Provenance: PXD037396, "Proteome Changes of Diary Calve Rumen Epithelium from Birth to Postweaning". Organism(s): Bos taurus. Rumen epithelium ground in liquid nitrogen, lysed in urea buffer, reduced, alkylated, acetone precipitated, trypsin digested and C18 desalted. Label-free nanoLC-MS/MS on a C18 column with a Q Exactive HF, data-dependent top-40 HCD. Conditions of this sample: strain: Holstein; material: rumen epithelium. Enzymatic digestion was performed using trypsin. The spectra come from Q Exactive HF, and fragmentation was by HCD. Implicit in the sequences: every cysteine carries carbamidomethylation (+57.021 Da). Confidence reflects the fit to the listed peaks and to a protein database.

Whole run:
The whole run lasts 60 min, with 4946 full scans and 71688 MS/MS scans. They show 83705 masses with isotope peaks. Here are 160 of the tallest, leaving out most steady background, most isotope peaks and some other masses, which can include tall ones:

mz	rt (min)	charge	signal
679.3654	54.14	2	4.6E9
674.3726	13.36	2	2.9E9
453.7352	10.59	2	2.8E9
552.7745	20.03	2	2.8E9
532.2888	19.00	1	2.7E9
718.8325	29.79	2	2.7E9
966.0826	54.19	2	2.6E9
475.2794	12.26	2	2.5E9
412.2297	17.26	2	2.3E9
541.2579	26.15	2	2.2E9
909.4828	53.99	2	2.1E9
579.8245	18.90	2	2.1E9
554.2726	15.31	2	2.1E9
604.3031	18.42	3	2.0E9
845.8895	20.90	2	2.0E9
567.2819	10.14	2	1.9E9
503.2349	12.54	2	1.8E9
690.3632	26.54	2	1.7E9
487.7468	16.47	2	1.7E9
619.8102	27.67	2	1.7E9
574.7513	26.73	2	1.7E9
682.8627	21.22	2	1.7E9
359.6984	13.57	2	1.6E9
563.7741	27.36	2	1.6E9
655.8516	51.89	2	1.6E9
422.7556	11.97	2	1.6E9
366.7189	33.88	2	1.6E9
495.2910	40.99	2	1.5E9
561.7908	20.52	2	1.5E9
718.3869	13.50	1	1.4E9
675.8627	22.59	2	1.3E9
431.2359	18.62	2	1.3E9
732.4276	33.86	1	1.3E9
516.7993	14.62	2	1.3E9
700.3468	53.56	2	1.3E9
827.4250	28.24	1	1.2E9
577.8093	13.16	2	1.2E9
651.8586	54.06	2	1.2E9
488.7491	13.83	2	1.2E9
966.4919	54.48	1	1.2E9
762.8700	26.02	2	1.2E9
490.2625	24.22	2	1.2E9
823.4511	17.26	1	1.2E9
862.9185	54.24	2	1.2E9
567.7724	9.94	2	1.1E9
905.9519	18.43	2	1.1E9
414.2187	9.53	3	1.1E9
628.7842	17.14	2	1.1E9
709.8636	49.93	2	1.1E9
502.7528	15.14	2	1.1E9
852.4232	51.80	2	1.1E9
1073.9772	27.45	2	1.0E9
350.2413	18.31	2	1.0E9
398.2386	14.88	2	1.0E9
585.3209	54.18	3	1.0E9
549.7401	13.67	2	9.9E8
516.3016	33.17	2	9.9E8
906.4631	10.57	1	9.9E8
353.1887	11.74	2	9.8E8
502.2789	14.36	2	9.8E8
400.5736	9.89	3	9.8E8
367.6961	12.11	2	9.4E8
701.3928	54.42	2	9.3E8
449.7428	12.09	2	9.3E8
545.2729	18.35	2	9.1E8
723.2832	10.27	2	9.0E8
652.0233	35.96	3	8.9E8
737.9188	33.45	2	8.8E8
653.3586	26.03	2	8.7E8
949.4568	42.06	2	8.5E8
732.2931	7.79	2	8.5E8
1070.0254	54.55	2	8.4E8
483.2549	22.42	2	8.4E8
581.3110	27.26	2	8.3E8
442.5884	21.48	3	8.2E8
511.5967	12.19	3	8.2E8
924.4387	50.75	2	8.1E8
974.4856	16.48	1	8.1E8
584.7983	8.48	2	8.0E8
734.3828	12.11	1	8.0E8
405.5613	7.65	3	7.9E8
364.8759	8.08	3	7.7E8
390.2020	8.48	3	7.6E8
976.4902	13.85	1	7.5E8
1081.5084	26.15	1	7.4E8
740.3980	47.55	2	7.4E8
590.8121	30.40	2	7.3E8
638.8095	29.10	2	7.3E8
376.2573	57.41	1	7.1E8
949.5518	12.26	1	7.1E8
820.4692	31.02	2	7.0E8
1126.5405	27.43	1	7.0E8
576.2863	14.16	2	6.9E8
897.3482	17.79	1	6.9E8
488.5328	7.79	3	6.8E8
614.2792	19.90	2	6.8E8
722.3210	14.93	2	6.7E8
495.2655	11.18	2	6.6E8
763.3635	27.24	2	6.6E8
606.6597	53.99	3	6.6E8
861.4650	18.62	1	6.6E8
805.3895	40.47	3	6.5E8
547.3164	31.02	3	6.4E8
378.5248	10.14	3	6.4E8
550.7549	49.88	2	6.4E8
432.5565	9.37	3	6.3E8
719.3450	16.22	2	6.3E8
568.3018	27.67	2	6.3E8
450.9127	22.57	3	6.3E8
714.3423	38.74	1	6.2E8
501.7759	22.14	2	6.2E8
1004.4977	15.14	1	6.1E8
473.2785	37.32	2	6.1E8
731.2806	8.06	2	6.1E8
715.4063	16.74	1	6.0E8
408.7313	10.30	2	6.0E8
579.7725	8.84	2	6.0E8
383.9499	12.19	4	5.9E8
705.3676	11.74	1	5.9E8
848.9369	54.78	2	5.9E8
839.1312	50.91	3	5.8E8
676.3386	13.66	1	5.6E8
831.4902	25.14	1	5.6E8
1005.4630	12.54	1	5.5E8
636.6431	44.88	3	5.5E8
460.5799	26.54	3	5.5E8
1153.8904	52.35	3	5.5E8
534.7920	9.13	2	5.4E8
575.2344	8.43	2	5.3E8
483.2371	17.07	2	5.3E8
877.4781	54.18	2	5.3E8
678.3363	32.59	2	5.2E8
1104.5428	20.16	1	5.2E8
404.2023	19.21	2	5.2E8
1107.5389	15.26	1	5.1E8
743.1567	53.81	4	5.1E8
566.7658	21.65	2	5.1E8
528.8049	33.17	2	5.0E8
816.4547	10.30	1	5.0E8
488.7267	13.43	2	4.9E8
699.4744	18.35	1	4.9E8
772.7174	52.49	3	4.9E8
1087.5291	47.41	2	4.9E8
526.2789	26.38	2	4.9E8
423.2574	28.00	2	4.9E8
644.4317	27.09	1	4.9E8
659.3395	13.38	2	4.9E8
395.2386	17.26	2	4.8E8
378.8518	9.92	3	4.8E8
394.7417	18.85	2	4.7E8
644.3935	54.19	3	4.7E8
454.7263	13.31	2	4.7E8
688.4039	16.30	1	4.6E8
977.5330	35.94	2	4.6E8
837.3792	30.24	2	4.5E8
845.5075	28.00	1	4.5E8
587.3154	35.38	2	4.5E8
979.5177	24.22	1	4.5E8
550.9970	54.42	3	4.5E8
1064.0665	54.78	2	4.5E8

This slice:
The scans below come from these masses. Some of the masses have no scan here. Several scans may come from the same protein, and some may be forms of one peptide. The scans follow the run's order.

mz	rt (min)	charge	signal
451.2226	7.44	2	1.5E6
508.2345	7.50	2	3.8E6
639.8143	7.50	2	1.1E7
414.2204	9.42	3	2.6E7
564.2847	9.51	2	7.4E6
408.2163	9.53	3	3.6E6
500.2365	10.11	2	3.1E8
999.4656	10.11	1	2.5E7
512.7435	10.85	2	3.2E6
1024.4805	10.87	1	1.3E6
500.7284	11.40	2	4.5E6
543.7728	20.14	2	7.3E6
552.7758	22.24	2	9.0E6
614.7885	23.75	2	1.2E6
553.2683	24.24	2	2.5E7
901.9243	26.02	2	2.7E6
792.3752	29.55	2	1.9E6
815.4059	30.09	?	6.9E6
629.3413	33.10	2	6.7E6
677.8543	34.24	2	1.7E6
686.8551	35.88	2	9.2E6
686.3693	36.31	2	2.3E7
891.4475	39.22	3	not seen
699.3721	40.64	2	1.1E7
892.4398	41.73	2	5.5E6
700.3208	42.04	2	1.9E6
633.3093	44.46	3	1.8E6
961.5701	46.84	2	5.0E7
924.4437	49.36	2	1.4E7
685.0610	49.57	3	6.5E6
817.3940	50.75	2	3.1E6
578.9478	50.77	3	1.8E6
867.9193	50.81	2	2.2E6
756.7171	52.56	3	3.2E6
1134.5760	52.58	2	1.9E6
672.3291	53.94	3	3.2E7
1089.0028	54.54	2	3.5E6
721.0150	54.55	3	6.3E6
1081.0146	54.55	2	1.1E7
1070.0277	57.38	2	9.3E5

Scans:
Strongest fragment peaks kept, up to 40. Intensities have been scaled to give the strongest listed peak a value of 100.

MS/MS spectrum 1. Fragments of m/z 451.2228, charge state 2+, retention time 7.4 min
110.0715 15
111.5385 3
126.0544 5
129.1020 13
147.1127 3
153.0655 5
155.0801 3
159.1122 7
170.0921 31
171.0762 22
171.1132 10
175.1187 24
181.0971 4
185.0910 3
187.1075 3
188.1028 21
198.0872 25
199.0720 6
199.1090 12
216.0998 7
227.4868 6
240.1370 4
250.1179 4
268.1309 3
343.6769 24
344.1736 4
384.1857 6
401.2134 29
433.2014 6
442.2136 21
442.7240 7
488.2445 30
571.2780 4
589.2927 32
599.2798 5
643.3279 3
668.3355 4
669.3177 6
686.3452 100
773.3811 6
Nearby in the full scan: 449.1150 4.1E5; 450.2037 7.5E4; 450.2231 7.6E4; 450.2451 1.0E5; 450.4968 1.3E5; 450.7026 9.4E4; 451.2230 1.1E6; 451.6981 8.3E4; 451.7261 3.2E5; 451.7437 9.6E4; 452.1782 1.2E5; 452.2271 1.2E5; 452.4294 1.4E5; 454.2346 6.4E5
Likeliest peptide: QSPTSPER (confidence 99%)
Explained peaks: internal-PT-CO = 171.11; y1 = 175.12; internal-PT-H2O = 181.10; internal-SP = 185.09; a2 = 188.10; b2-H2O = 198.09; b2-NH3 = 199.07; internal-PT = 199.11; b2 = 216.10; y6++ = 343.68; y3-NH3 = 384.19; y3 = 401.21; precursor-H2O++ = 442.21; y4 = 488.24; y5-H2O = 571.28; y5 = 589.29; y6-H2O = 668.34; y6-NH3 = 669.32; y6 = 686.35; y7 = 773.38

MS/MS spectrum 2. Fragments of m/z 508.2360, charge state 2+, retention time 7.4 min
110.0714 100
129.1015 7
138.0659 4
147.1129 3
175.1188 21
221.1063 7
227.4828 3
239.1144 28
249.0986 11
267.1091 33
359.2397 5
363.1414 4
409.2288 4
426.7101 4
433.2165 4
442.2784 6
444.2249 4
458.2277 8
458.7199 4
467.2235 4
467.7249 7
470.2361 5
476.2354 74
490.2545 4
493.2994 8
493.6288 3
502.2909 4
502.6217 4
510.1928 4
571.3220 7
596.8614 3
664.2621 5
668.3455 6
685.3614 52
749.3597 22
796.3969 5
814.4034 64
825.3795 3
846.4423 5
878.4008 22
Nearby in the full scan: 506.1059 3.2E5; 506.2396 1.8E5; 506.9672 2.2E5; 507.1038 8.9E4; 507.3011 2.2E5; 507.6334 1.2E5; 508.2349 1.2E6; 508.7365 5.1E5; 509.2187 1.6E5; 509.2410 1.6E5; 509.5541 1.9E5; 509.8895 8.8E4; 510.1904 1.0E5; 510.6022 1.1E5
Likeliest peptide: HENEM(ox)ALR (confidence 99%)
Explained peaks: imm. H = 110.07; y1 = 175.12; a2 = 239.11; b2-H2O = 249.10; b2 = 267.11; y3 = 359.24; b3-H2O = 363.14; y4-CH4SO = 442.28; precursor-CH4SO++ = 476.24; b4 = 510.19; y5-CH4SO = 571.32; y6-CH4SO = 685.36; y6 = 749.36; y7-CH4SO = 814.40; y7 = 878.40

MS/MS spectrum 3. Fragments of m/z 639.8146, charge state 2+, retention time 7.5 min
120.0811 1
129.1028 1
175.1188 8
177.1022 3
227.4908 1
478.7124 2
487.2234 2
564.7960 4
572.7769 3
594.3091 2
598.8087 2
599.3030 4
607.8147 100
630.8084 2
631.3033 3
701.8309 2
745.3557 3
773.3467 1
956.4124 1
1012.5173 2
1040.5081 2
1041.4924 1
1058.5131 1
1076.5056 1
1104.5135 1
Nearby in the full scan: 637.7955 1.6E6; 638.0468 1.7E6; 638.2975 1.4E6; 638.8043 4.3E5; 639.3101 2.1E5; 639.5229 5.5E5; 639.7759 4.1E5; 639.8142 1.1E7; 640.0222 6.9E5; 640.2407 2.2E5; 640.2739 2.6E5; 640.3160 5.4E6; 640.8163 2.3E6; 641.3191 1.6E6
Likeliest peptide: not identified

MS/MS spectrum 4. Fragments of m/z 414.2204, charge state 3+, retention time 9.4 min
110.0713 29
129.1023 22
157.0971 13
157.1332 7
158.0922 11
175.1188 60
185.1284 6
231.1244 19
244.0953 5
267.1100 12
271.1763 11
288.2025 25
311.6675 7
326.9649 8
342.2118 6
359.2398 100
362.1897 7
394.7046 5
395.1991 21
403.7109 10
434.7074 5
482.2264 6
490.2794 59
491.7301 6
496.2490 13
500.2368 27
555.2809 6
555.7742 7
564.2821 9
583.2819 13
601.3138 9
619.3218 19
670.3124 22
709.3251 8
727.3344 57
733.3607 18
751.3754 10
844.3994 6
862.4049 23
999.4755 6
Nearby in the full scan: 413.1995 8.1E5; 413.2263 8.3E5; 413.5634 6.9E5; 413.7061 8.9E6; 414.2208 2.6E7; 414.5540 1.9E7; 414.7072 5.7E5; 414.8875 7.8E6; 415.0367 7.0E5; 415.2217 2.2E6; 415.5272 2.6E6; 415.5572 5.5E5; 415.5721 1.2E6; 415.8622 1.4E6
Likeliest peptide: LKHENEMALR (confidence 99%)
Explained peaks: imm. H = 110.07; internal-AL-CO = 157.13; y1-NH3 = 158.09; y1 = 175.12; internal-AL = 185.13; internal-HE = 267.11; y2-NH3 = 271.18; y2 = 288.20; b5++ = 311.67; y3-NH3 = 342.21; y3 = 359.24; y4 = 490.28; y8++ = 500.24; y9-H2O++ = 555.28; y9-NH3++ = 555.77; y9++ = 564.28; y5-H2O = 601.31; y5 = 619.32; y6 = 733.36; b6 = 751.38; y7-H2O = 844.40; y7 = 862.40; y8 = 999.48
Likely co-fragmented peptide: VGSSSSFR (2+, m/z 413.71): b2 = 157.10; y4 = 496.25; y5 = 583.28; y6 = 670.31; y7 = 727.33

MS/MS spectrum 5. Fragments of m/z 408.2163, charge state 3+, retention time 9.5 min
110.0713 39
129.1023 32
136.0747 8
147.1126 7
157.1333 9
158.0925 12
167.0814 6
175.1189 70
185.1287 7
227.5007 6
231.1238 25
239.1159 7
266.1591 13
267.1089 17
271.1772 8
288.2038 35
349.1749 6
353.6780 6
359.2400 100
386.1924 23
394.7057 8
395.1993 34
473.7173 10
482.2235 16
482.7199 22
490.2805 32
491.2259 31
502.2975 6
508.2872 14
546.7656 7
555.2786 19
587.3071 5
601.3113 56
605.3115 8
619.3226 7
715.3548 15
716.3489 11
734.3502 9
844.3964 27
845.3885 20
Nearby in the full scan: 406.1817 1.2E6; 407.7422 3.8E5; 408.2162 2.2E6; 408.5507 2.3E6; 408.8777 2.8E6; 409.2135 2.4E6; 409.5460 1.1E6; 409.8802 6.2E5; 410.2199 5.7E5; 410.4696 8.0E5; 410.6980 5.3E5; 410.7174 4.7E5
Relative to scan 4, this peptide measures about 18.01 Da lighter. Shared peaks include scan 4's y1, y2, y3 and y4. Moved by the same mass, divided by the ion's charge: scan 4's y5 to 601.31, y6 to 715.35, y7 to 844.40, y9++ to 555.28.
Likeliest peptide: LKHENE(-h2o)MALR (confidence 80%); else none of these (confidence 20%)
Explained peaks: imm. H = 110.07; internal-AL-CO = 157.13; y1-NH3 = 158.09; y1 = 175.12; internal-AL = 185.13; internal-HE-CO = 239.12; internal-KH = 266.16; internal-HE = 267.11; y2-NH3 = 271.18; y2 = 288.20; y6-H2O++ = 349.17; y3 = 359.24; y8-H2O++ = 482.22; y8-NH3++ = 482.72; y4 = 490.28; b4 = 508.29; y9-NH3++ = 546.77; y9++ = 555.28; y5 = 601.31; y6 = 715.35; y7 = 844.40

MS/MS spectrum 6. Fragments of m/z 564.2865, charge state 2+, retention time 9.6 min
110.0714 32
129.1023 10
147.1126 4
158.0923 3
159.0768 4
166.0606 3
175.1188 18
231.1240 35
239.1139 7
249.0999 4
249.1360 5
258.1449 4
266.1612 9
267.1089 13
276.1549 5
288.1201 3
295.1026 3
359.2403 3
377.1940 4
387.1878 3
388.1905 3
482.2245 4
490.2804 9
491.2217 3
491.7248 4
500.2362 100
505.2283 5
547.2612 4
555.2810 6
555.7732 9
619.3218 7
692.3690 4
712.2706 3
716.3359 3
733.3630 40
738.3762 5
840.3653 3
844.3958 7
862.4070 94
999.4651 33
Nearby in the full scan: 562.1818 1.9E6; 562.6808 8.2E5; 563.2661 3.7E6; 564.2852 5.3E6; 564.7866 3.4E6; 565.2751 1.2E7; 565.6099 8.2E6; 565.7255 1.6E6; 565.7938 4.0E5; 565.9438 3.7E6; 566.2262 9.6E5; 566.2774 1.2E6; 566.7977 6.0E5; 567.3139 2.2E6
Relative to scan 4, the neutral mass is about 113.08 Da lighter. Recurring here: that scan's y1, y3, y4, y5, y6, y7, y8 and y8++.
Likeliest peptide: KHENEMALR (confidence 99%)
Explained peaks: imm. H = 110.07; y1-NH3 = 158.09; y1 = 175.12; internal-HE-CO = 239.11; internal-HE-H2O = 249.10; b2-NH3 = 249.14; b2 = 266.16; internal-HE = 267.11; y3 = 359.24; b3-H2O = 377.19; y4 = 490.28; y8-NH3++ = 491.72; y8++ = 500.24; precursor-H2O++ = 555.28; precursor-NH3++ = 555.77; y5 = 619.32; y6-NH3 = 716.34; y6 = 733.36; b7 = 840.37; y7-H2O = 844.40; y7 = 862.41; y8 = 999.47

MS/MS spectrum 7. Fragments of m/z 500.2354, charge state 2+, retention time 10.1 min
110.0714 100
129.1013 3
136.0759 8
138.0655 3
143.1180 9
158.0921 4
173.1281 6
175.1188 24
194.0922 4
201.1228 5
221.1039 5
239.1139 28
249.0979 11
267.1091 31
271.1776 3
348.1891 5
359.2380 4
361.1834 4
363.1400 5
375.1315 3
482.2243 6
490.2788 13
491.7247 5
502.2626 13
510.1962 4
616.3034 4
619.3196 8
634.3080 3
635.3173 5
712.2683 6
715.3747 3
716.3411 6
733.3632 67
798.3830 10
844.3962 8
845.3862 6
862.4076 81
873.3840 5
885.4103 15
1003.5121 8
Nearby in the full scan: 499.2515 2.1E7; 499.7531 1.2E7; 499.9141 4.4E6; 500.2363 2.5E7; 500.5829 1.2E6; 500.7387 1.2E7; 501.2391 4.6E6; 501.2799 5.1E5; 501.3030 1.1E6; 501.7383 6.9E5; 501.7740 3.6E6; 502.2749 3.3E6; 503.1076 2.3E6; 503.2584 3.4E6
Relative to scan 2, the neutral mass is about 16.00 Da lighter. Recurring here: scan 2's b2, b4, y1 and y3. Moved by the same mass: scan 2's y6 to 733.36, y7 to 862.41.
Likeliest peptide: HENEMALR (confidence 99%)
Explained peaks: imm. H = 110.07; y1-NH3 = 158.09; y1 = 175.12; a2 = 239.11; b2-H2O = 249.10; b2 = 267.11; y2-NH3 = 271.18; y3 = 359.24; b3-H2O = 363.14; internal-NEM = 375.13; y4 = 490.28; precursor-NH3++ = 491.72; b4 = 510.20; y5 = 619.32; b6 = 712.27; y6-NH3 = 716.34; y6 = 733.36; y7-H2O = 844.40; y7-NH3 = 845.39; y7 = 862.41

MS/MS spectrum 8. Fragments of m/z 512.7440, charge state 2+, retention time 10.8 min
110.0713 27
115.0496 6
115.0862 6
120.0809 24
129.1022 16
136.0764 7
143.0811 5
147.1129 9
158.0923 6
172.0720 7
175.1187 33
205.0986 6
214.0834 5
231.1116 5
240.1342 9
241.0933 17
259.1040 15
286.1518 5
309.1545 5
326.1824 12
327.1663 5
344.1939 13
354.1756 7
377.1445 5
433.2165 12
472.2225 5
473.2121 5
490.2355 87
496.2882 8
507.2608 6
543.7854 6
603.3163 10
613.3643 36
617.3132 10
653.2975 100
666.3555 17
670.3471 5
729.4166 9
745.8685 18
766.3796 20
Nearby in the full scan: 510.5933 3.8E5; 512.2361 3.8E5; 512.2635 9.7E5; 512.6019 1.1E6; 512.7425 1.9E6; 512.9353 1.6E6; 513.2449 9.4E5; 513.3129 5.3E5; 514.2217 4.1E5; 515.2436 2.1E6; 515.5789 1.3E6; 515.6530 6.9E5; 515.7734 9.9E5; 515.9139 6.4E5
Likeliest peptide: GGGSLYGGGGSR (confidence 99%)
Explained peaks: b2 = 115.05; imm. Y = 136.08; y1-NH3 = 158.09; b3 = 172.07; y1 = 175.12; b4-H2O = 241.09; b4 = 259.10; b5-H2O = 354.18; y5 = 433.22; y6-H2O = 472.22; y6-NH3 = 473.21; y6 = 490.24; y7 = 653.30; y8 = 766.38

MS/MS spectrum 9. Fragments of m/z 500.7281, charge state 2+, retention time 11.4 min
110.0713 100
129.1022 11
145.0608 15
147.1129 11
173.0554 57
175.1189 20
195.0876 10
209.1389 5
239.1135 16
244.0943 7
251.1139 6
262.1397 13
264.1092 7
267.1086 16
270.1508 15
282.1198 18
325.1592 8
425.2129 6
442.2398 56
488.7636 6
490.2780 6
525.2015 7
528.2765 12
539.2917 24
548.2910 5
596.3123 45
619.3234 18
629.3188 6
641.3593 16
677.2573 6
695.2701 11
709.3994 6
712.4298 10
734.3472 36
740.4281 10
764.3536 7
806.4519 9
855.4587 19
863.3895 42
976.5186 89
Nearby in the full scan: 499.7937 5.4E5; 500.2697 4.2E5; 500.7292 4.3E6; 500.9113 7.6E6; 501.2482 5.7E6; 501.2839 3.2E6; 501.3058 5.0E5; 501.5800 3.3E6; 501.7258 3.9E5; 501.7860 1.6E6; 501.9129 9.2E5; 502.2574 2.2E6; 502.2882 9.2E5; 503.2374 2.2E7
Against scan 7, the neutral mass is about 0.99 Da heavier. Recurring here: that scan's b2, y1, y4 and y5. Shifted by that mass: that scan's y6 to 734.35, y7 to 863.39.
Likeliest peptide: HEN(deam)EMALR (confidence 99%)
Explained peaks: imm. H = 110.07; y1 = 175.12; a2 = 239.11; b2 = 267.11; y4 = 490.28; y5 = 619.32; y6 = 734.35; y7 = 863.39

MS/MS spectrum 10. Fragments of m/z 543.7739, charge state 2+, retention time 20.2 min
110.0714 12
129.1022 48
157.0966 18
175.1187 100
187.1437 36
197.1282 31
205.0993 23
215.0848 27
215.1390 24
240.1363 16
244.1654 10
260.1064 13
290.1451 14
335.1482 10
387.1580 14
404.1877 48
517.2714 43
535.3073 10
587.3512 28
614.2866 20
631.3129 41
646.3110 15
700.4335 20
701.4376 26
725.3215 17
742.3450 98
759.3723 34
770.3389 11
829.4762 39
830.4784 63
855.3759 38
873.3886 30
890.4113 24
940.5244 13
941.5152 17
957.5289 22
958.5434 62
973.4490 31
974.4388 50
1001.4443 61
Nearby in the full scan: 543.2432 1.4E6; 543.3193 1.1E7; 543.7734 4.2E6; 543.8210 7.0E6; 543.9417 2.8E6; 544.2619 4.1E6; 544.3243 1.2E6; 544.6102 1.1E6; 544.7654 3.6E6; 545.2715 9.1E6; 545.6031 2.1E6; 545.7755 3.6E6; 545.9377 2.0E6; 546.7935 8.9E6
Likeliest peptide: LT(-h2o)MQNLNDR (confidence 45%); else IT(-h2o)MQNLNDR (confidence 45%)
Explained peaks (top candidate): y1 = 175.12; b2 = 197.13; internal-T(-h2o)M = 215.08; internal-MQ = 260.11; y2 = 290.15; y3-NH3 = 387.16; y3 = 404.19; y4 = 517.27; y5-NH3 = 614.29; y5 = 631.31; y6-NH3 = 742.35; y6 = 759.37; y7-NH3 = 873.39; y7 = 890.41; y8 = 973.45

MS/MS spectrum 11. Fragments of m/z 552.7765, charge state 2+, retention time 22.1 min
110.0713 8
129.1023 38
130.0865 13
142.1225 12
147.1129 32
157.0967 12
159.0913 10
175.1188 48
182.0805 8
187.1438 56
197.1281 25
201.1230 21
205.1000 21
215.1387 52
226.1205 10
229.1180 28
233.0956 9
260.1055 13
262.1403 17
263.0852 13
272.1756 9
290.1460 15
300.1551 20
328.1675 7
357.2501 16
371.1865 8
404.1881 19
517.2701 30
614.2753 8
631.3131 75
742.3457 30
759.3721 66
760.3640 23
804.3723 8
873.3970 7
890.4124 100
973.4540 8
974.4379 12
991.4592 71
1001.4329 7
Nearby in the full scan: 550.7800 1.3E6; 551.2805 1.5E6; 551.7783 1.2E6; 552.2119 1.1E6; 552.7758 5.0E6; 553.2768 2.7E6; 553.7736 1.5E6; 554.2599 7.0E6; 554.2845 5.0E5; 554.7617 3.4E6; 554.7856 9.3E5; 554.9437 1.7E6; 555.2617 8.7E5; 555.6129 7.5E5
Likeliest peptide: LTMQNLNDR (confidence 50%); else ITMQNLNDR (confidence 50%)
Explained peaks (top candidate): y1 = 175.12; a2 = 187.14; b2-H2O = 197.13; internal-TM-CO = 205.10; b2 = 215.14; internal-TM = 233.10; internal-MQ = 260.11; y2 = 290.15; b3-H2O = 328.17; y6-H2O++ = 371.19; y3 = 404.19; y4 = 517.27; y5 = 631.31; y6-NH3 = 742.35; y6 = 759.37; y7 = 890.41; y8-H2O = 973.45; y8-NH3 = 974.44; y8 = 991.46

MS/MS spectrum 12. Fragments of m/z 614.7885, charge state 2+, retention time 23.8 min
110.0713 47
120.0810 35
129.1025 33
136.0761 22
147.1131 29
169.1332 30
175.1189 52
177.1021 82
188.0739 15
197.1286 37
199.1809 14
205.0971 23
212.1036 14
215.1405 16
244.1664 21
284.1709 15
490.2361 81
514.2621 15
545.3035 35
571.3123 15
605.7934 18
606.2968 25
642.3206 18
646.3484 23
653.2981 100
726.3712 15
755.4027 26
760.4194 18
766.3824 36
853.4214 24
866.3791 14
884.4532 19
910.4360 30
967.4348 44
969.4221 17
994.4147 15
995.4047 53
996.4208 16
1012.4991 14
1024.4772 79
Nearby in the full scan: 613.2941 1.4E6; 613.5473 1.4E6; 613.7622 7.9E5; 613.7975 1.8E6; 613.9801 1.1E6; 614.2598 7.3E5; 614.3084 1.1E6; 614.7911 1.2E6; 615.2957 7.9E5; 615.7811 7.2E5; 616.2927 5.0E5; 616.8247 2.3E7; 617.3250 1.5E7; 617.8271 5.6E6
Against scan 8, the neutral mass is about 204.09 Da heavier. The peaks in common include that scan's y1, y6, y7 and y8.
Likeliest peptide: GFGGGSLYGGGGSR (confidence 99%)
Explained peaks: imm. F = 120.08; imm. Y = 136.08; y1 = 175.12; a2 = 177.10; b2 = 205.10; y6 = 490.24; y7 = 653.30; y8 = 766.38; y9 = 853.42; y10 = 910.44; y12 = 1024.48

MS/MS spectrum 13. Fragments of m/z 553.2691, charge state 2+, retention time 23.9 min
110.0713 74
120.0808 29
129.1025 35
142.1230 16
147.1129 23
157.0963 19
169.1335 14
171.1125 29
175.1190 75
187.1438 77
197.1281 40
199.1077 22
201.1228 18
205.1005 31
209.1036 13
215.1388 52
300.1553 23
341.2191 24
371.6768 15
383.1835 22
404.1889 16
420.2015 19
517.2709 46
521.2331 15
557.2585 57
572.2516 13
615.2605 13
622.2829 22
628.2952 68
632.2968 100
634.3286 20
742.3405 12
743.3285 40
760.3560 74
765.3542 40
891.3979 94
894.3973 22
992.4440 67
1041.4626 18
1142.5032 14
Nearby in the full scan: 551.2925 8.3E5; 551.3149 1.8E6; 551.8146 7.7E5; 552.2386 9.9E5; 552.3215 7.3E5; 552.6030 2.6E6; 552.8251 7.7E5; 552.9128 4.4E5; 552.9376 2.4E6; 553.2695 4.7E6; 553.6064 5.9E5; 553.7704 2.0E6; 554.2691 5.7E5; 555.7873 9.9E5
Likeliest peptide: LTMQN(deam)LNDR (confidence 50%); else ITMQN(deam)LNDR (confidence 50%)
Explained peaks (top candidate): y1 = 175.12; a2 = 187.14; b2-H2O = 197.13; b2 = 215.14; y6-H2O++ = 371.68; y3 = 404.19; y4 = 517.27; y5 = 632.30; y6-H2O = 742.34; y6-NH3 = 743.33; y6 = 760.36; y7 = 891.40; y8 = 992.44

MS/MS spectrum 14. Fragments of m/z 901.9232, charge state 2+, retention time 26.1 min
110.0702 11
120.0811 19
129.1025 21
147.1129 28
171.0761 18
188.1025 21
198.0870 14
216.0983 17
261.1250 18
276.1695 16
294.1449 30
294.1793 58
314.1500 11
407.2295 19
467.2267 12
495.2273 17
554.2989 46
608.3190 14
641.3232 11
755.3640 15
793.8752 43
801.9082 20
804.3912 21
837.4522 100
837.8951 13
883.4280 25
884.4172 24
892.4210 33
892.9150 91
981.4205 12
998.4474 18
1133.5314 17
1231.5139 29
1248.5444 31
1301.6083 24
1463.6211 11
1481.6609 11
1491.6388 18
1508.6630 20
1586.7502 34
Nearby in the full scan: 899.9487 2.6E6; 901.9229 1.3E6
Likeliest peptide: QSPTSPERDYSPYFK at M+1 (confidence 99%)
Explained peaks: imm. F = 120.08; y1-H2O = 129.10; y1 = 147.11; a2 = 188.10; b2-H2O = 198.09; b2 = 216.10; internal-PY = 261.13; y2-H2O = 276.17; y2 = 294.18; y4 = 554.30; y5 = 641.32; y13++ = 793.88; y6 = 804.39; b8 = 883.43; precursor-H2O++ = 892.42; precursor-NH3++ = 892.92; b9-NH3 = 981.42; b9 = 998.45; b11-NH3 = 1231.51; b11 = 1248.54; y10 = 1301.61; b13-NH3 = 1491.64; b13 = 1508.66; y13 = 1586.75

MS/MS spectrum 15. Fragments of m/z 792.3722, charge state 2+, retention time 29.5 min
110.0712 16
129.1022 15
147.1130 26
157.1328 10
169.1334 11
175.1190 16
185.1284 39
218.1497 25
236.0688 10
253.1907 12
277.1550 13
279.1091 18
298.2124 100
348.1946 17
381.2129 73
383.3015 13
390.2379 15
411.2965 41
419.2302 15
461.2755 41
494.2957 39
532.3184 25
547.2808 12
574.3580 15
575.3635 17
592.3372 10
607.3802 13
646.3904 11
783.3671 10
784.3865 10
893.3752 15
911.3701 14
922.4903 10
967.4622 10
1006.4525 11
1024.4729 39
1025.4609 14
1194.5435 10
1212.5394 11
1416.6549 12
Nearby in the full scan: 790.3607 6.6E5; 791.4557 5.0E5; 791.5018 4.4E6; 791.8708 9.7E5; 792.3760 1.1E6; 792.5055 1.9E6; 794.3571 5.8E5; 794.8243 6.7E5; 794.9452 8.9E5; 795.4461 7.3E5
Likeliest peptide: LAGGGGFGGGSLYGGGGSR (confidence 60%); else none of these (confidence 40%)
Explained peaks: a2 = 157.13; y1 = 175.12; b2 = 185.13; precursor-H2O++ = 783.37; y11 = 967.46; y12-H2O = 1006.45; y12 = 1024.47

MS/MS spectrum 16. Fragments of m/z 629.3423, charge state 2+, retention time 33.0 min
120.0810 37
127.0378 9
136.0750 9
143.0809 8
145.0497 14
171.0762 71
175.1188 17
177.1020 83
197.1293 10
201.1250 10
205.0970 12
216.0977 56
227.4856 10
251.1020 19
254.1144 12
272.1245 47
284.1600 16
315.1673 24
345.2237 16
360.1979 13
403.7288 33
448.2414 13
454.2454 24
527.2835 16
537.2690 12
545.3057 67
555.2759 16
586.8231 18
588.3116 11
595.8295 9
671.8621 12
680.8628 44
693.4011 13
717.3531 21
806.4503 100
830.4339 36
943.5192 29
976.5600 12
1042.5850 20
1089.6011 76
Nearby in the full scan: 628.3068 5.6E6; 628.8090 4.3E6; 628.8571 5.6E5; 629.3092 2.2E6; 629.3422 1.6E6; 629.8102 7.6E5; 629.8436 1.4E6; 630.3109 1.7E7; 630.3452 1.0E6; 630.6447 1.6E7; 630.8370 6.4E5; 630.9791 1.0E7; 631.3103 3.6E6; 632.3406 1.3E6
Likeliest peptide: SQVILEIDNAR (confidence 99%)
Explained peaks: y1 = 175.12; b2 = 216.10; b3 = 315.17; y3 = 360.20; y5 = 588.31; y6 = 717.35; y7 = 830.43; y8 = 943.52; y9 = 1042.59

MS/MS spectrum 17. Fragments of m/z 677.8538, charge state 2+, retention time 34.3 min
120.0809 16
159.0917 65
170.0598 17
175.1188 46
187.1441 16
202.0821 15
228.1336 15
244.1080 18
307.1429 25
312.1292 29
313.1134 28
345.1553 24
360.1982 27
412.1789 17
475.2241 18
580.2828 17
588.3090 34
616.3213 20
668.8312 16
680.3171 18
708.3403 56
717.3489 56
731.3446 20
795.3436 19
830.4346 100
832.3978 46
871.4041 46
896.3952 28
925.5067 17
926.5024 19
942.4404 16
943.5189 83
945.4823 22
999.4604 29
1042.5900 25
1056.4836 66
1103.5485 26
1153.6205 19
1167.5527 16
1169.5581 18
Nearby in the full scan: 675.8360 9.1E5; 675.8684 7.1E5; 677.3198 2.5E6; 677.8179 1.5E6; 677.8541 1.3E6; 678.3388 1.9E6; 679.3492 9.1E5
Against scan 16, this peptide measures about 97.02 Da heavier. Shared peaks include that scan's y1, y3, y5, y6, y7, y8 and y9. Shifted by that mass: scan 16's b2 to 313.11 (b3 here).
Likeliest peptide: NSQ(-nh3)VILEIDNAR (confidence 85%); else none of these (confidence 15%)
Explained peaks: y1 = 175.12; b2 = 202.08; b3 = 313.11; y3 = 360.20; b4 = 412.18; y4 = 475.22; y5 = 588.31; y6 = 717.35; y7 = 830.43; y8-H2O = 925.51; y8-H2O isotope = 926.50; y8 = 943.52; y9 = 1042.59; y10 = 1153.62

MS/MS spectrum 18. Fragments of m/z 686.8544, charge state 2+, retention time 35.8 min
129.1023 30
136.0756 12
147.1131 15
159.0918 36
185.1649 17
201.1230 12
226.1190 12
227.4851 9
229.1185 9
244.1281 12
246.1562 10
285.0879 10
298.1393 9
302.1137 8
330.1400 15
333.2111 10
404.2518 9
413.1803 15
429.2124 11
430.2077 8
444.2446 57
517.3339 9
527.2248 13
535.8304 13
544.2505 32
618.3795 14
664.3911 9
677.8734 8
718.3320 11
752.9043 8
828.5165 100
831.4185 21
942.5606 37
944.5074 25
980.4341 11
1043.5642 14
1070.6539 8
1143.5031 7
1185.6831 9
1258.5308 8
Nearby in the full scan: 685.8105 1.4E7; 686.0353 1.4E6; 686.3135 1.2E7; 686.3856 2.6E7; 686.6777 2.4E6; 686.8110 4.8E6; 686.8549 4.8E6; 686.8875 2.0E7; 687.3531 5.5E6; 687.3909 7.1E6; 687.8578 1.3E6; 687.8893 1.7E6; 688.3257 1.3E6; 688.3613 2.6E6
Likeliest peptide: NSQVILEIDN(deam)AR (confidence 70%); else none of these (confidence 30%)
Explained peaks: y2 = 246.16; b3 = 330.14; b4 = 429.21; y6 = 718.33; y7 = 831.42; y8 = 944.51; y9 = 1043.56

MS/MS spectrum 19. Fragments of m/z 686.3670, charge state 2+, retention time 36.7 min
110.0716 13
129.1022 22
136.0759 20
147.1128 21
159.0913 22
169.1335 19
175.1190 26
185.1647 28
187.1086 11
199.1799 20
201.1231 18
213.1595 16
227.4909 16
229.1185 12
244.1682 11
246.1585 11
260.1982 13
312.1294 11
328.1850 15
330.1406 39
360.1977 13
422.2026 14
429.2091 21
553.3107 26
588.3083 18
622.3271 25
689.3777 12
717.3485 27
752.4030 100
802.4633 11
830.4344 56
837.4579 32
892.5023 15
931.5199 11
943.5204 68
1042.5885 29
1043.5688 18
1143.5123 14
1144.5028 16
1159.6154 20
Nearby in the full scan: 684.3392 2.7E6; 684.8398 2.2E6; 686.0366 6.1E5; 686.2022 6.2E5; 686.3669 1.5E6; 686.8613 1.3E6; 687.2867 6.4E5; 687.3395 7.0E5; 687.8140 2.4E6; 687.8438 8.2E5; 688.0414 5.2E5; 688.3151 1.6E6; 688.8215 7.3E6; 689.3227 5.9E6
Relative to scan 17, the neutral mass is about 17.03 Da heavier. Recurring here: scan 17's y1, y3, y5, y6, y7, y8 and y9. Shifted by that mass: scan 17's b3 to 330.14, b4 to 429.21.
Likeliest peptide: NSQVILEIDNAR (confidence 99%)
Explained peaks: y1 = 175.12; y2 = 246.16; b3-H2O = 312.13; b3 = 330.14; y3 = 360.20; b4 = 429.21; y5 = 588.31; y6 = 717.35; y7 = 830.43; y8 = 943.52; y9 = 1042.59

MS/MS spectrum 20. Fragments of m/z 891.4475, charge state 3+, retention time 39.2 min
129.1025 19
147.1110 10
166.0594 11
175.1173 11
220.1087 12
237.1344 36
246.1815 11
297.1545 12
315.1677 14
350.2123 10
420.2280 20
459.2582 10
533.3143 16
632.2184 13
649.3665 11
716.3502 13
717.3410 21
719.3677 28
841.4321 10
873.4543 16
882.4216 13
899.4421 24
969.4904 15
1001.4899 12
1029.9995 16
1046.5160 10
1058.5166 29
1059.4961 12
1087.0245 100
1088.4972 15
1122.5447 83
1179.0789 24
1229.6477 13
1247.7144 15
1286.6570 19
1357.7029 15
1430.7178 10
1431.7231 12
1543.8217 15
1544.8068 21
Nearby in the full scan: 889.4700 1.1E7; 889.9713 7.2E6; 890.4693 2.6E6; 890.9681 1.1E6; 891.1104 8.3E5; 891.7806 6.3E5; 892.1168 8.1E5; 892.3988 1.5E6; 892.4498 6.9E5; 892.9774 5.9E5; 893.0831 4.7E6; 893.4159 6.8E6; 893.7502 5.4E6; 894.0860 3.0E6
Likeliest peptide: GGSLLAGGGGFGGGSLYGGGGSRTISASSAR at M+1 (confidence 90%)
Explained peaks: y1 = 175.12; b4-H2O = 297.15; b4 = 315.17; y4 = 420.23; y20++ = 899.44; y22++ = 1001.49; y23++ = 1030.00; y24++ = 1058.52; y25++ = 1087.02; y26++ = 1122.54; y27++ = 1179.08

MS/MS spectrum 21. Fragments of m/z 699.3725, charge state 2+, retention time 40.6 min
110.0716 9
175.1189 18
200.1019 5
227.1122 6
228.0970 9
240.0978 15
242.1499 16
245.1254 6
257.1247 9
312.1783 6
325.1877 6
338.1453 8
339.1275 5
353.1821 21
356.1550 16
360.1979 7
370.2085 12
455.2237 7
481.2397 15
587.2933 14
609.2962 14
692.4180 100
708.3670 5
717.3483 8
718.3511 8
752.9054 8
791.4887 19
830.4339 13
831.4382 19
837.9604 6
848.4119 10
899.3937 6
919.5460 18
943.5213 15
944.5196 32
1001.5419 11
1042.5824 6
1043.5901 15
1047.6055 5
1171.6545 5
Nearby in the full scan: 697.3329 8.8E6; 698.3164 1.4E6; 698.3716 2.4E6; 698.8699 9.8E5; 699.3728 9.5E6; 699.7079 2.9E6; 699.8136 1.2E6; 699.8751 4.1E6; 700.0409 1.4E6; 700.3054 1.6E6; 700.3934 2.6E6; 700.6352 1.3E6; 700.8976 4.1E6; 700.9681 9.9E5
Against scan 19, the neutral mass is about 26.01 Da heavier. Shared peaks include that scan's y1, y3, y6, y7, y8 and y9. Shifted by that mass: scan 19's b3 to 356.16, b4 to 455.22.
Likeliest peptide: (+26)-NSQVILEIDNAR (confidence 85%); else none of these (confidence 15%)
Explained peaks: y1 = 175.12; a2 = 200.10; b2 = 228.10; b3-H2O = 338.15; b3-NH3 = 339.13; b3 = 356.16; y3 = 360.20; b4 = 455.22; y6 = 717.35; y7 = 830.43; y8 = 943.52; y9 = 1042.58

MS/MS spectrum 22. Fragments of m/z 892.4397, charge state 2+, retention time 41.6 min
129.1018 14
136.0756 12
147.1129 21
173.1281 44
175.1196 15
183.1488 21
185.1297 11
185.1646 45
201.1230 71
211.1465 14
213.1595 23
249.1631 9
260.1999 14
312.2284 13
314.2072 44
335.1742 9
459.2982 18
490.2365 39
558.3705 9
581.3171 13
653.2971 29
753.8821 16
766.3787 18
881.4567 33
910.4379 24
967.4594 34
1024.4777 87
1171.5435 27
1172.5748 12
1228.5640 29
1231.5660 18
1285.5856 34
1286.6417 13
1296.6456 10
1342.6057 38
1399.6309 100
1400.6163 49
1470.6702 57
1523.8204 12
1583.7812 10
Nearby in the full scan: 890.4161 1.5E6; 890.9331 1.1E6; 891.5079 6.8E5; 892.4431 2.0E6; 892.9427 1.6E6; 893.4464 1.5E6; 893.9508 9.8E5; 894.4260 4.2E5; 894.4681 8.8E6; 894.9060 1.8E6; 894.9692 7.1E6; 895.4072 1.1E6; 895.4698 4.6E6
Relative to scan 12, the neutral mass is about 555.30 Da heavier. Recurring here: scan 12's y1, y6, y7, y8, y10 and y12.
Likeliest peptide: SLLAGGGGFGGGSLYGGGGSR (confidence 99%)
Explained peaks: imm. Y = 136.08; a2 = 173.13; y1 = 175.12; internal-LA = 185.13; b2 = 201.12; b3 = 314.21; y6 = 490.24; y7 = 653.30; y8 = 766.38; y10 = 910.44; y11 = 967.46; y12 = 1024.48; y13 = 1171.54; y14 = 1228.56; y15 = 1285.59; y16 = 1342.61; y17 = 1399.63; y18 = 1470.67

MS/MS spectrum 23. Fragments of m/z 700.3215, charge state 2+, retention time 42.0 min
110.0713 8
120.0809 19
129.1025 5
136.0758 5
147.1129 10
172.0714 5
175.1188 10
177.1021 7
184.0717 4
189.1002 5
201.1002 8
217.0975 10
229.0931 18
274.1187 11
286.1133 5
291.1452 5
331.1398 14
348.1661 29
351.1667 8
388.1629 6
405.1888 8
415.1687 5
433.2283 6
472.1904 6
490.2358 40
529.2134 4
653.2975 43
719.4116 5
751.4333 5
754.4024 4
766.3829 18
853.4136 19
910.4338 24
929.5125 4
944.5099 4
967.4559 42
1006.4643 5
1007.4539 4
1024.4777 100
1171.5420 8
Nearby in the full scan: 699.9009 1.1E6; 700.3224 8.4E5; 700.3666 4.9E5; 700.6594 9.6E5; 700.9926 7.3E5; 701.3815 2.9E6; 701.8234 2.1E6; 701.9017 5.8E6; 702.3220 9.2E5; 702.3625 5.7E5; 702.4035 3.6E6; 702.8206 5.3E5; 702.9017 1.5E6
Against scan 12, the neutral mass is about 171.07 Da heavier. Shared peaks include that scan's y1, y6, y7, y8, y9, y10 and y12.
Likeliest peptide: GGGGFGGGSLYGGGGSR (confidence 99%)
Explained peaks: imm. F = 120.08; imm. Y = 136.08; b3 = 172.07; y1 = 175.12; b4 = 229.09; b6-H2O = 415.17; b7-H2O = 472.19; y6 = 490.24; b8-H2O = 529.21; y7 = 653.30; y8 = 766.38; y9 = 853.41; y10 = 910.43; y11 = 967.46; y12-H2O = 1006.46; y12-NH3 = 1007.45; y12 = 1024.48; y13 = 1171.54

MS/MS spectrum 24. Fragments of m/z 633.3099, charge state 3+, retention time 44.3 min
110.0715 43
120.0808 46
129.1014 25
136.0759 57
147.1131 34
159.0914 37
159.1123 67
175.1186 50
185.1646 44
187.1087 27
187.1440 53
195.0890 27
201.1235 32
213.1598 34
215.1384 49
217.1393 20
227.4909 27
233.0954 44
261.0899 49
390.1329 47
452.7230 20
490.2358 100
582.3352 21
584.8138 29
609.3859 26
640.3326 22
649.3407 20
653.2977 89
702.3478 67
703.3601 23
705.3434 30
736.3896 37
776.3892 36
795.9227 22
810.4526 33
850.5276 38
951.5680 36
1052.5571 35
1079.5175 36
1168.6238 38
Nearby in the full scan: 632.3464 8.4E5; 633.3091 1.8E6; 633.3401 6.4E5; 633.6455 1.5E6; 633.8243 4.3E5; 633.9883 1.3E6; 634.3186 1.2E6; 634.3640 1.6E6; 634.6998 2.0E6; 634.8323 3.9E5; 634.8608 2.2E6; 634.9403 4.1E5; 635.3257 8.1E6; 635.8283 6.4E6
Compared with scan 22, the neutral mass is about 114.04 Da heavier. Shared peaks include that scan's y1, y6 and y7.
Likeliest peptide: GGSLLAGGGGFGGGSLYGGGGSR (confidence 60%); else none of these (confidence 40%)
Explained peaks: imm. F = 120.08; imm. Y = 136.08; y1 = 175.12; y6 = 490.24; y7 = 653.30

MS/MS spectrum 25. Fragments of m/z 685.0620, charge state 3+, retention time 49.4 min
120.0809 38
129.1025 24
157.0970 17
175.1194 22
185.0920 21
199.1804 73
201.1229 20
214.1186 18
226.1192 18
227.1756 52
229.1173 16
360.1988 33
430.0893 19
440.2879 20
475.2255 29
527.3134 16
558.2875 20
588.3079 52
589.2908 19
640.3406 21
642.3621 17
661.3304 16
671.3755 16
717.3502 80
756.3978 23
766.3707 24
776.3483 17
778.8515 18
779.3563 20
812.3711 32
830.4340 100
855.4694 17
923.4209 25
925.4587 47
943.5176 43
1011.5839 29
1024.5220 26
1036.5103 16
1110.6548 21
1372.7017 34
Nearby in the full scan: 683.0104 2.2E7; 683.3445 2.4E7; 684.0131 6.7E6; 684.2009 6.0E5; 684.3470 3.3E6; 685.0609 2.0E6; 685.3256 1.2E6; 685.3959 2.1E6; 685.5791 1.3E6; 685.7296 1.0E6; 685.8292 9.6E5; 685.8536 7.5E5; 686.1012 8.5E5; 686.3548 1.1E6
Against scan 19, this peptide measures about 681.44 Da heavier. Shared peaks include that scan's y1, y3, y5, y6, y7 and y8. Moved by the same mass: scan 19's b3 to 1011.58 (b10 here), b4 to 1110.65 (b11 here).
Likeliest peptide: ILAAAIKN(deam)SQVILEIDNAR (confidence 80%); else ILAAAIKNSQ(deam)VILEIDNAR (confidence 15%)
Explained peaks (top candidate): y1 = 175.12; a2 = 199.18; internal-ID-CO = 201.12; internal-AAA = 214.12; b2 = 227.18; internal-ID = 229.12; y3 = 360.20; b5 = 440.29; y4 = 475.23; y5 = 588.31; y6 = 717.35; y7 = 830.43; y8 = 943.52; b10 = 1011.58; b11 = 1110.65; y12 = 1372.70

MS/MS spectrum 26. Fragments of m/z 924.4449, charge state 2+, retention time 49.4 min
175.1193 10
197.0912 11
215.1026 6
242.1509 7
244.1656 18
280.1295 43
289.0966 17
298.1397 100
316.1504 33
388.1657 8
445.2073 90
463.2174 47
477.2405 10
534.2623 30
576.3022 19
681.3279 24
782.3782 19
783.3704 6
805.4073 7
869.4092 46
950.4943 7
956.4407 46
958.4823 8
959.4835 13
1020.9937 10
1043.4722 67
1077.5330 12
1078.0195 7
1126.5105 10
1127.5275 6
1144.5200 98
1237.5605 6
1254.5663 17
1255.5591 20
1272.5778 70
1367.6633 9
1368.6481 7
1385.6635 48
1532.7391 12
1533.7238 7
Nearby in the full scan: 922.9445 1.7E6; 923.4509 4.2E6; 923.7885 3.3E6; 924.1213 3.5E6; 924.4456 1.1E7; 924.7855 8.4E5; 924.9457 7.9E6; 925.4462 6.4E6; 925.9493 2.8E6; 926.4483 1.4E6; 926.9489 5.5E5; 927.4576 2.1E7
Likeliest peptide: (ac)-ATTFLQTSSSTFGGGSTR (confidence 99%)
Explained peaks: y1 = 175.12; b2-H2O = 197.09; b2 = 215.10; internal-LQ = 242.15; b3-H2O = 298.14; b3 = 316.15; b4-H2O = 445.21; b4 = 463.22; y5 = 477.24; y6 = 534.26; b5 = 576.30; y7 = 681.33; y8 = 782.38; b7 = 805.41; y9 = 869.41; y10 = 956.44; y11 = 1043.47; y12-H2O = 1126.51; y12 = 1144.52; y13-H2O = 1254.57; y13-NH3 = 1255.56; y13 = 1272.58; y14-H2O = 1367.66; y14-NH3 = 1368.65; y14 = 1385.66; y15 = 1532.74

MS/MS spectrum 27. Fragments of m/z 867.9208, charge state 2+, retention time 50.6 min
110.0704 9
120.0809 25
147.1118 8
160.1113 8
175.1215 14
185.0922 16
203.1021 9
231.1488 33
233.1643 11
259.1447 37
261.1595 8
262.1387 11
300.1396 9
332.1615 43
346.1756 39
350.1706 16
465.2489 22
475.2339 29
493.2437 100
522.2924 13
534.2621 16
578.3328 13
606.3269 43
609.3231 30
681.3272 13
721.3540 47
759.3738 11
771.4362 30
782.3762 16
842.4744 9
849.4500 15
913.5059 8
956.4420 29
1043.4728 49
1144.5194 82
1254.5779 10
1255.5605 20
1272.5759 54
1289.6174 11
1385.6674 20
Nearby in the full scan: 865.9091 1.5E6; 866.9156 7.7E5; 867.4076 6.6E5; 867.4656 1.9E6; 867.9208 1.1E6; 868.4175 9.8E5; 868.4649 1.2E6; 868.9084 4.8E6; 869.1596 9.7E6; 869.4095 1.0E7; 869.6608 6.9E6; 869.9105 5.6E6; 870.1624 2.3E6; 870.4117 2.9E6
Relative to scan 26, this peptide measures about 113.05 Da lighter. The peaks in common include that scan's y6, y7, y8, y10, y11, y12, y13 and y14. Moved by the same mass: that scan's b3 to 203.10 (b2 here), b4 to 350.17 (b3 here).
Likeliest peptide: TTFLQTSSSTFGGGSTR (confidence 99%)
Explained peaks: imm. F = 120.08; b2-H2O = 185.09; b2 = 203.10; internal-FL-CO = 233.16; internal-FL = 261.16; b3-H2O = 332.16; b3 = 350.17; y6 = 534.26; y7 = 681.33; y8 = 782.38; y10 = 956.44; y11 = 1043.47; y12 = 1144.52; y13-H2O = 1254.58; y13-NH3 = 1255.56; y13 = 1272.58; y14 = 1385.67

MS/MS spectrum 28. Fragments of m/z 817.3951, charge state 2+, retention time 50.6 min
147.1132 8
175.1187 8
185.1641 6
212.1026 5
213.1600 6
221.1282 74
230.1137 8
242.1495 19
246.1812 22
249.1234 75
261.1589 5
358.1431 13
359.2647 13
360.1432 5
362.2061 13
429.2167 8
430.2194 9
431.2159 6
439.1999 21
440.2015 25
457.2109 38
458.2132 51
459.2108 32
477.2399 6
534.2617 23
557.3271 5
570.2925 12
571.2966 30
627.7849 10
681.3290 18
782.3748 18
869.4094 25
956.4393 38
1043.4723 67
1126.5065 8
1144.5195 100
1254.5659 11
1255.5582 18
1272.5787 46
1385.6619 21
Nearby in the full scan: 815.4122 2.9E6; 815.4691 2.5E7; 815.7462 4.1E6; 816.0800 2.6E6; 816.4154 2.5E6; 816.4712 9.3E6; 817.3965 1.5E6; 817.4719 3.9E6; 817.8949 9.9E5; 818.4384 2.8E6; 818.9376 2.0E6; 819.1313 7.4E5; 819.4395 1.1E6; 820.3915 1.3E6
Relative to scan 27, this peptide measures about 101.05 Da lighter. The peaks in common include that scan's y6, y7, y8, y10, y11, y12, y13 and y14. Shifted by that mass: scan 27's b3 to 249.12 (b2 here).
Likeliest peptide: TFLQTSSSTFGGGSTR (confidence 99%)
Explained peaks: y1 = 175.12; internal-QT-H2O = 212.10; a2 = 221.13; internal-QT = 230.11; internal-LQ = 242.15; b2 = 249.12; internal-FL = 261.16; b3 = 362.21; y5 = 477.24; y6 = 534.26; y13-H2O++ = 627.78; y7 = 681.33; y8 = 782.37; y9 = 869.41; y10 = 956.44; y11 = 1043.47; y12-H2O = 1126.51; y12 = 1144.52; b13-NH3 = 1254.57; y13-NH3 = 1255.56; y13 = 1272.58; y14 = 1385.66

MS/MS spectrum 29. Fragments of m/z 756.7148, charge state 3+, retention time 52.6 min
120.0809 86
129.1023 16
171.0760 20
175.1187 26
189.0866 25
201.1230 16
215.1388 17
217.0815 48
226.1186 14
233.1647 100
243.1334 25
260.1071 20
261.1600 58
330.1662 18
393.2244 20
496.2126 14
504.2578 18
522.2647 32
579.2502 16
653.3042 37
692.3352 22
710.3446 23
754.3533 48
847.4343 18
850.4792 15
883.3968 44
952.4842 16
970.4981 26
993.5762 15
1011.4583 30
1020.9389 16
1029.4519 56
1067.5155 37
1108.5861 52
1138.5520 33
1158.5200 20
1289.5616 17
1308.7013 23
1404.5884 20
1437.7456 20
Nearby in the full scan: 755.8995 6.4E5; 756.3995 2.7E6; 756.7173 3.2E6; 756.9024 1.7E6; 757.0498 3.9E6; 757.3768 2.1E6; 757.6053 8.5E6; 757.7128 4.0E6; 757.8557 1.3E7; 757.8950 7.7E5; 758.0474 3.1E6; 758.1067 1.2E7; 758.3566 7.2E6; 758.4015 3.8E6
Likeliest peptide: TDLEMQIESLN(deam)EELAYLKK (confidence 85%); else none of these (confidence 15%)
Explained peaks: y1-H2O = 129.10; a2 = 189.09; b2 = 217.08; b3 = 330.17; b9-H2O = 1029.45; y9 = 1108.59; y11 = 1308.70; y12 = 1437.75

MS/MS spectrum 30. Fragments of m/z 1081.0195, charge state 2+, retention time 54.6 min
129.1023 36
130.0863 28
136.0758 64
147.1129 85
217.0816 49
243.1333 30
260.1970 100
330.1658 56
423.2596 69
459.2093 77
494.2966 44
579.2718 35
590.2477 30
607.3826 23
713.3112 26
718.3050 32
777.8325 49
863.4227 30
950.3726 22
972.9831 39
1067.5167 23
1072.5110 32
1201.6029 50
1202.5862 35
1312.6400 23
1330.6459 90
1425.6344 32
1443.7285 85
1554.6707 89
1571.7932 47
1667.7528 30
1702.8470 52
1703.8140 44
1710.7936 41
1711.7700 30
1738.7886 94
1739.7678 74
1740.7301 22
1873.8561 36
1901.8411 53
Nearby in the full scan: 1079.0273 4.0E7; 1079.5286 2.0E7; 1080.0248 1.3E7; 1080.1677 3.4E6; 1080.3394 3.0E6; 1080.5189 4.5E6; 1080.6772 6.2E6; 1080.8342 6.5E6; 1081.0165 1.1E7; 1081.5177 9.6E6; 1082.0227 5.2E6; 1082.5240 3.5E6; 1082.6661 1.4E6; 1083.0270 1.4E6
Against scan 29, this peptide measures about 107.10 Da lighter. Recurring here: scan 29's b2 and b3. Moved by the same mass: that scan's y12 to 1330.65 (y11 here).
Likeliest peptide: TDLEMQIESLNEELAYLK, carrying a sodium ion in place of a proton (+21.982 Da) at an undetermined site (confidence 90%)
Explained peaks: y1-H2O = 129.10; y1-NH3 = 130.09; imm. Y = 136.08; y1 = 147.11; b2 = 217.08; internal-LE = 243.13; y2 = 260.20; b3 = 330.17; y3 = 423.26; b4 = 459.21; y4 = 494.30; b5 = 590.25; y5 = 607.38; b6 = 718.31; y16++ = 972.98; precursor-NH3++ = 1072.51; y11-H2O = 1312.64; y11 = 1330.65; b12 = 1425.63; y12 = 1443.73; b13 = 1554.67; y13 = 1571.79; b14 = 1667.75; y14 = 1702.85; a15 = 1710.79; b15 = 1738.79; a16 = 1873.86; b16 = 1901.84

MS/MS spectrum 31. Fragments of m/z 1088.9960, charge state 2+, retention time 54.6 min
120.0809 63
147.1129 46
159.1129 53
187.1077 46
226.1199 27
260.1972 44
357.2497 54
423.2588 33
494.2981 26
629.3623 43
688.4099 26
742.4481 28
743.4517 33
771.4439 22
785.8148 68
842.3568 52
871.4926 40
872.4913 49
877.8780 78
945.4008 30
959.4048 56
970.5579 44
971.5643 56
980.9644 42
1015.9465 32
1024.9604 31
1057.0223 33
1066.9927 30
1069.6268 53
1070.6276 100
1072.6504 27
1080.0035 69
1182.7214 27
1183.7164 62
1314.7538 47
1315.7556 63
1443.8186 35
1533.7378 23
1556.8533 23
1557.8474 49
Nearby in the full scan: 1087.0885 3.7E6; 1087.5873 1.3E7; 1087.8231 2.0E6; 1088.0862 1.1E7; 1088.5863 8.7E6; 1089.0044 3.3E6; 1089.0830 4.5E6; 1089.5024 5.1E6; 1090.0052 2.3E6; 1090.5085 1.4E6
Likeliest peptide: TDLEMQIESLNEELAYLK and a calcium ion in place of two protons (+37.947 Da), position not fixed by the fragments (confidence 40%); else none of these (confidence 60%)
Explained peaks: y1 = 147.11; y2 = 260.20; y3 = 423.26; y4 = 494.30; y16++ = 980.96; precursor-H2O++ = 1080.00

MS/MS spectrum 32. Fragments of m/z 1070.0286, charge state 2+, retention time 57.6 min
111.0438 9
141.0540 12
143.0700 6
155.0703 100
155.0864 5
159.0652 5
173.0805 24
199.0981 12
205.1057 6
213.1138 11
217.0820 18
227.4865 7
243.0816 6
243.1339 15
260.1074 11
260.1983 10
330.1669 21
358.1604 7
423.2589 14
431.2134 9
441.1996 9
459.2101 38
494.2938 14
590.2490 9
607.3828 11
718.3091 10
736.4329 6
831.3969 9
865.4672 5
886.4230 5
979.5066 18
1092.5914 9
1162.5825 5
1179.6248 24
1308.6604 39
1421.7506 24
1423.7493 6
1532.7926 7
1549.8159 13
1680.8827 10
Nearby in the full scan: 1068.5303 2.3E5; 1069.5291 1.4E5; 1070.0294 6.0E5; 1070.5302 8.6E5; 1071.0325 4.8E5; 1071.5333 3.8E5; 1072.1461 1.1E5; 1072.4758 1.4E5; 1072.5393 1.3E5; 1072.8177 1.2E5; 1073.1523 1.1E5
Against scan 30, the neutral mass is about 21.98 Da lighter. The peaks in common include scan 30's b3, b4, b5, b6, y2, y3, y4 and y5. Shifted by that mass: scan 30's y11 to 1308.66, y12 to 1421.75, y13 to 1549.82.
Likeliest peptide: TDLEMQIESLNEELAYLK (confidence 99%)
Explained peaks: b2 = 217.08; internal-LE = 243.13; internal-MQ = 260.11; y2 = 260.20; b3 = 330.17; internal-DLE = 358.16; y3 = 423.26; a4 = 431.21; b4-H2O = 441.20; b4 = 459.21; y4 = 494.29; b5 = 590.25; y5 = 607.38; b6 = 718.31; y6 = 736.43; b7 = 831.40; y7 = 865.47; y8 = 979.51; y9 = 1092.59; y10-NH3 = 1162.58; y10 = 1179.62; y11 = 1308.66; y12 = 1421.75; y13-NH3 = 1532.79; y13 = 1549.82

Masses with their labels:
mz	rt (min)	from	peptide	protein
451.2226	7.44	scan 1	QSPTSPER	KRT15
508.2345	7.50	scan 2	HENEM(ox)ALR	KRT15
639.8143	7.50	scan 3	unknown	-
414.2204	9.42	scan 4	LKHENEMALR	KRT15
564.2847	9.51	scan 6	KHENEMALR	KRT15
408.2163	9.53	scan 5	LKHENE(-h2o)MALR (uncertain)	KRT15, if the peptide is right
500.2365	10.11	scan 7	HENEMALR	KRT15
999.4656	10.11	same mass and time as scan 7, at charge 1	HENEMALR	KRT15
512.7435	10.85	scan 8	GGGSLYGGGGSR	KRT15
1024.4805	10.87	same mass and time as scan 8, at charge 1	GGGSLYGGGGSR	KRT15
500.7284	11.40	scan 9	HEN(deam)EMALR	KRT15
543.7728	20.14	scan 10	LT(-h2o)MQNLNDR (I or L uncertain)	KRT15 (or a close relative)
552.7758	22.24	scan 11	LTMQNLNDR (I or L uncertain)	KRT15 (or a close relative)
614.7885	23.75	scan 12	GFGGGSLYGGGGSR	KRT15
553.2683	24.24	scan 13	LTMQN(deam)LNDR (I or L uncertain)	KRT15 (or a close relative)
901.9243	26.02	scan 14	QSPTSPERDYSPYFK at M+1	KRT15
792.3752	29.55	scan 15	LAGGGGFGGGSLYGGGGSR (uncertain)	KRT15, if the peptide is right
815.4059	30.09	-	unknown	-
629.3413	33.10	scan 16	SQVILEIDNAR	KRT15
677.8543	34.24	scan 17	NSQ(-nh3)VILEIDNAR	KRT15
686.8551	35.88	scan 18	NSQVILEIDN(deam)AR (uncertain)	KRT15, if the peptide is right
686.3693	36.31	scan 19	NSQVILEIDNAR	KRT15
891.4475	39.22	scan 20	GGSLLAGGGGFGGGSLYGGGGSRTISASSAR at M+1	KRT15
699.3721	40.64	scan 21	(+26)-NSQVILEIDNAR	KRT15
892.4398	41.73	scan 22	SLLAGGGGFGGGSLYGGGGSR	KRT15
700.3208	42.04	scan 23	GGGGFGGGSLYGGGGSR	KRT15
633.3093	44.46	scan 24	GGSLLAGGGGFGGGSLYGGGGSR (uncertain)	KRT15, if the peptide is right
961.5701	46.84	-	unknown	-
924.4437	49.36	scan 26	(ac)-ATTFLQTSSSTFGGGSTR	KRT15
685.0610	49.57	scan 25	ILAAAIKN(deam)SQVILEIDNAR (site uncertain)	KRT15
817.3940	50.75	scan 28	TFLQTSSSTFGGGSTR	KRT15
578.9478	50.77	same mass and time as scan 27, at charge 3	TTFLQTSSSTFGGGSTR	KRT15
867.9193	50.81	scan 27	TTFLQTSSSTFGGGSTR	KRT15
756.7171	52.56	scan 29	TDLEMQIESLN(deam)EELAYLKK	KRT15
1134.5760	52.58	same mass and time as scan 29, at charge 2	TDLEMQIESLN(deam)EELAYLKK	KRT15
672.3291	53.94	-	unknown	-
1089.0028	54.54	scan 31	TDLEMQIESLNEELAYLK with a calcium ion in place of two protons (+37.947 Da); the site is not settled (only a guess)	KRT15, if the peptide is right
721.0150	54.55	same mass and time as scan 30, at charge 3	TDLEMQIESLNEELAYLK + a sodium ion in place of a proton (+21.982 Da) (site open)	KRT15
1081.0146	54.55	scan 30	TDLEMQIESLNEELAYLK with a sodium ion in place of a proton (+21.982 Da); the site is not settled	KRT15
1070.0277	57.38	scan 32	TDLEMQIESLNEELAYLK	KRT15

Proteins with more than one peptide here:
- Scans 1, 2, 4, 6, 7, 8, 9, 10, 11, 12, 13, 14, 16, 17, 19, 20, 21, 22, 23, 25, 26, 27, 28, 29, 30 and 32: 19 peptides of KRT15 protein (KRT15, Q17QL7). These scans cover residues 2-50, 105-113, 142-156, 165-183, 191-200 and 222-240 of its 453 residues. 1 of the peptides could also come from a close relative. Scans 5, 15, 18, 24 and 31 may belong here too.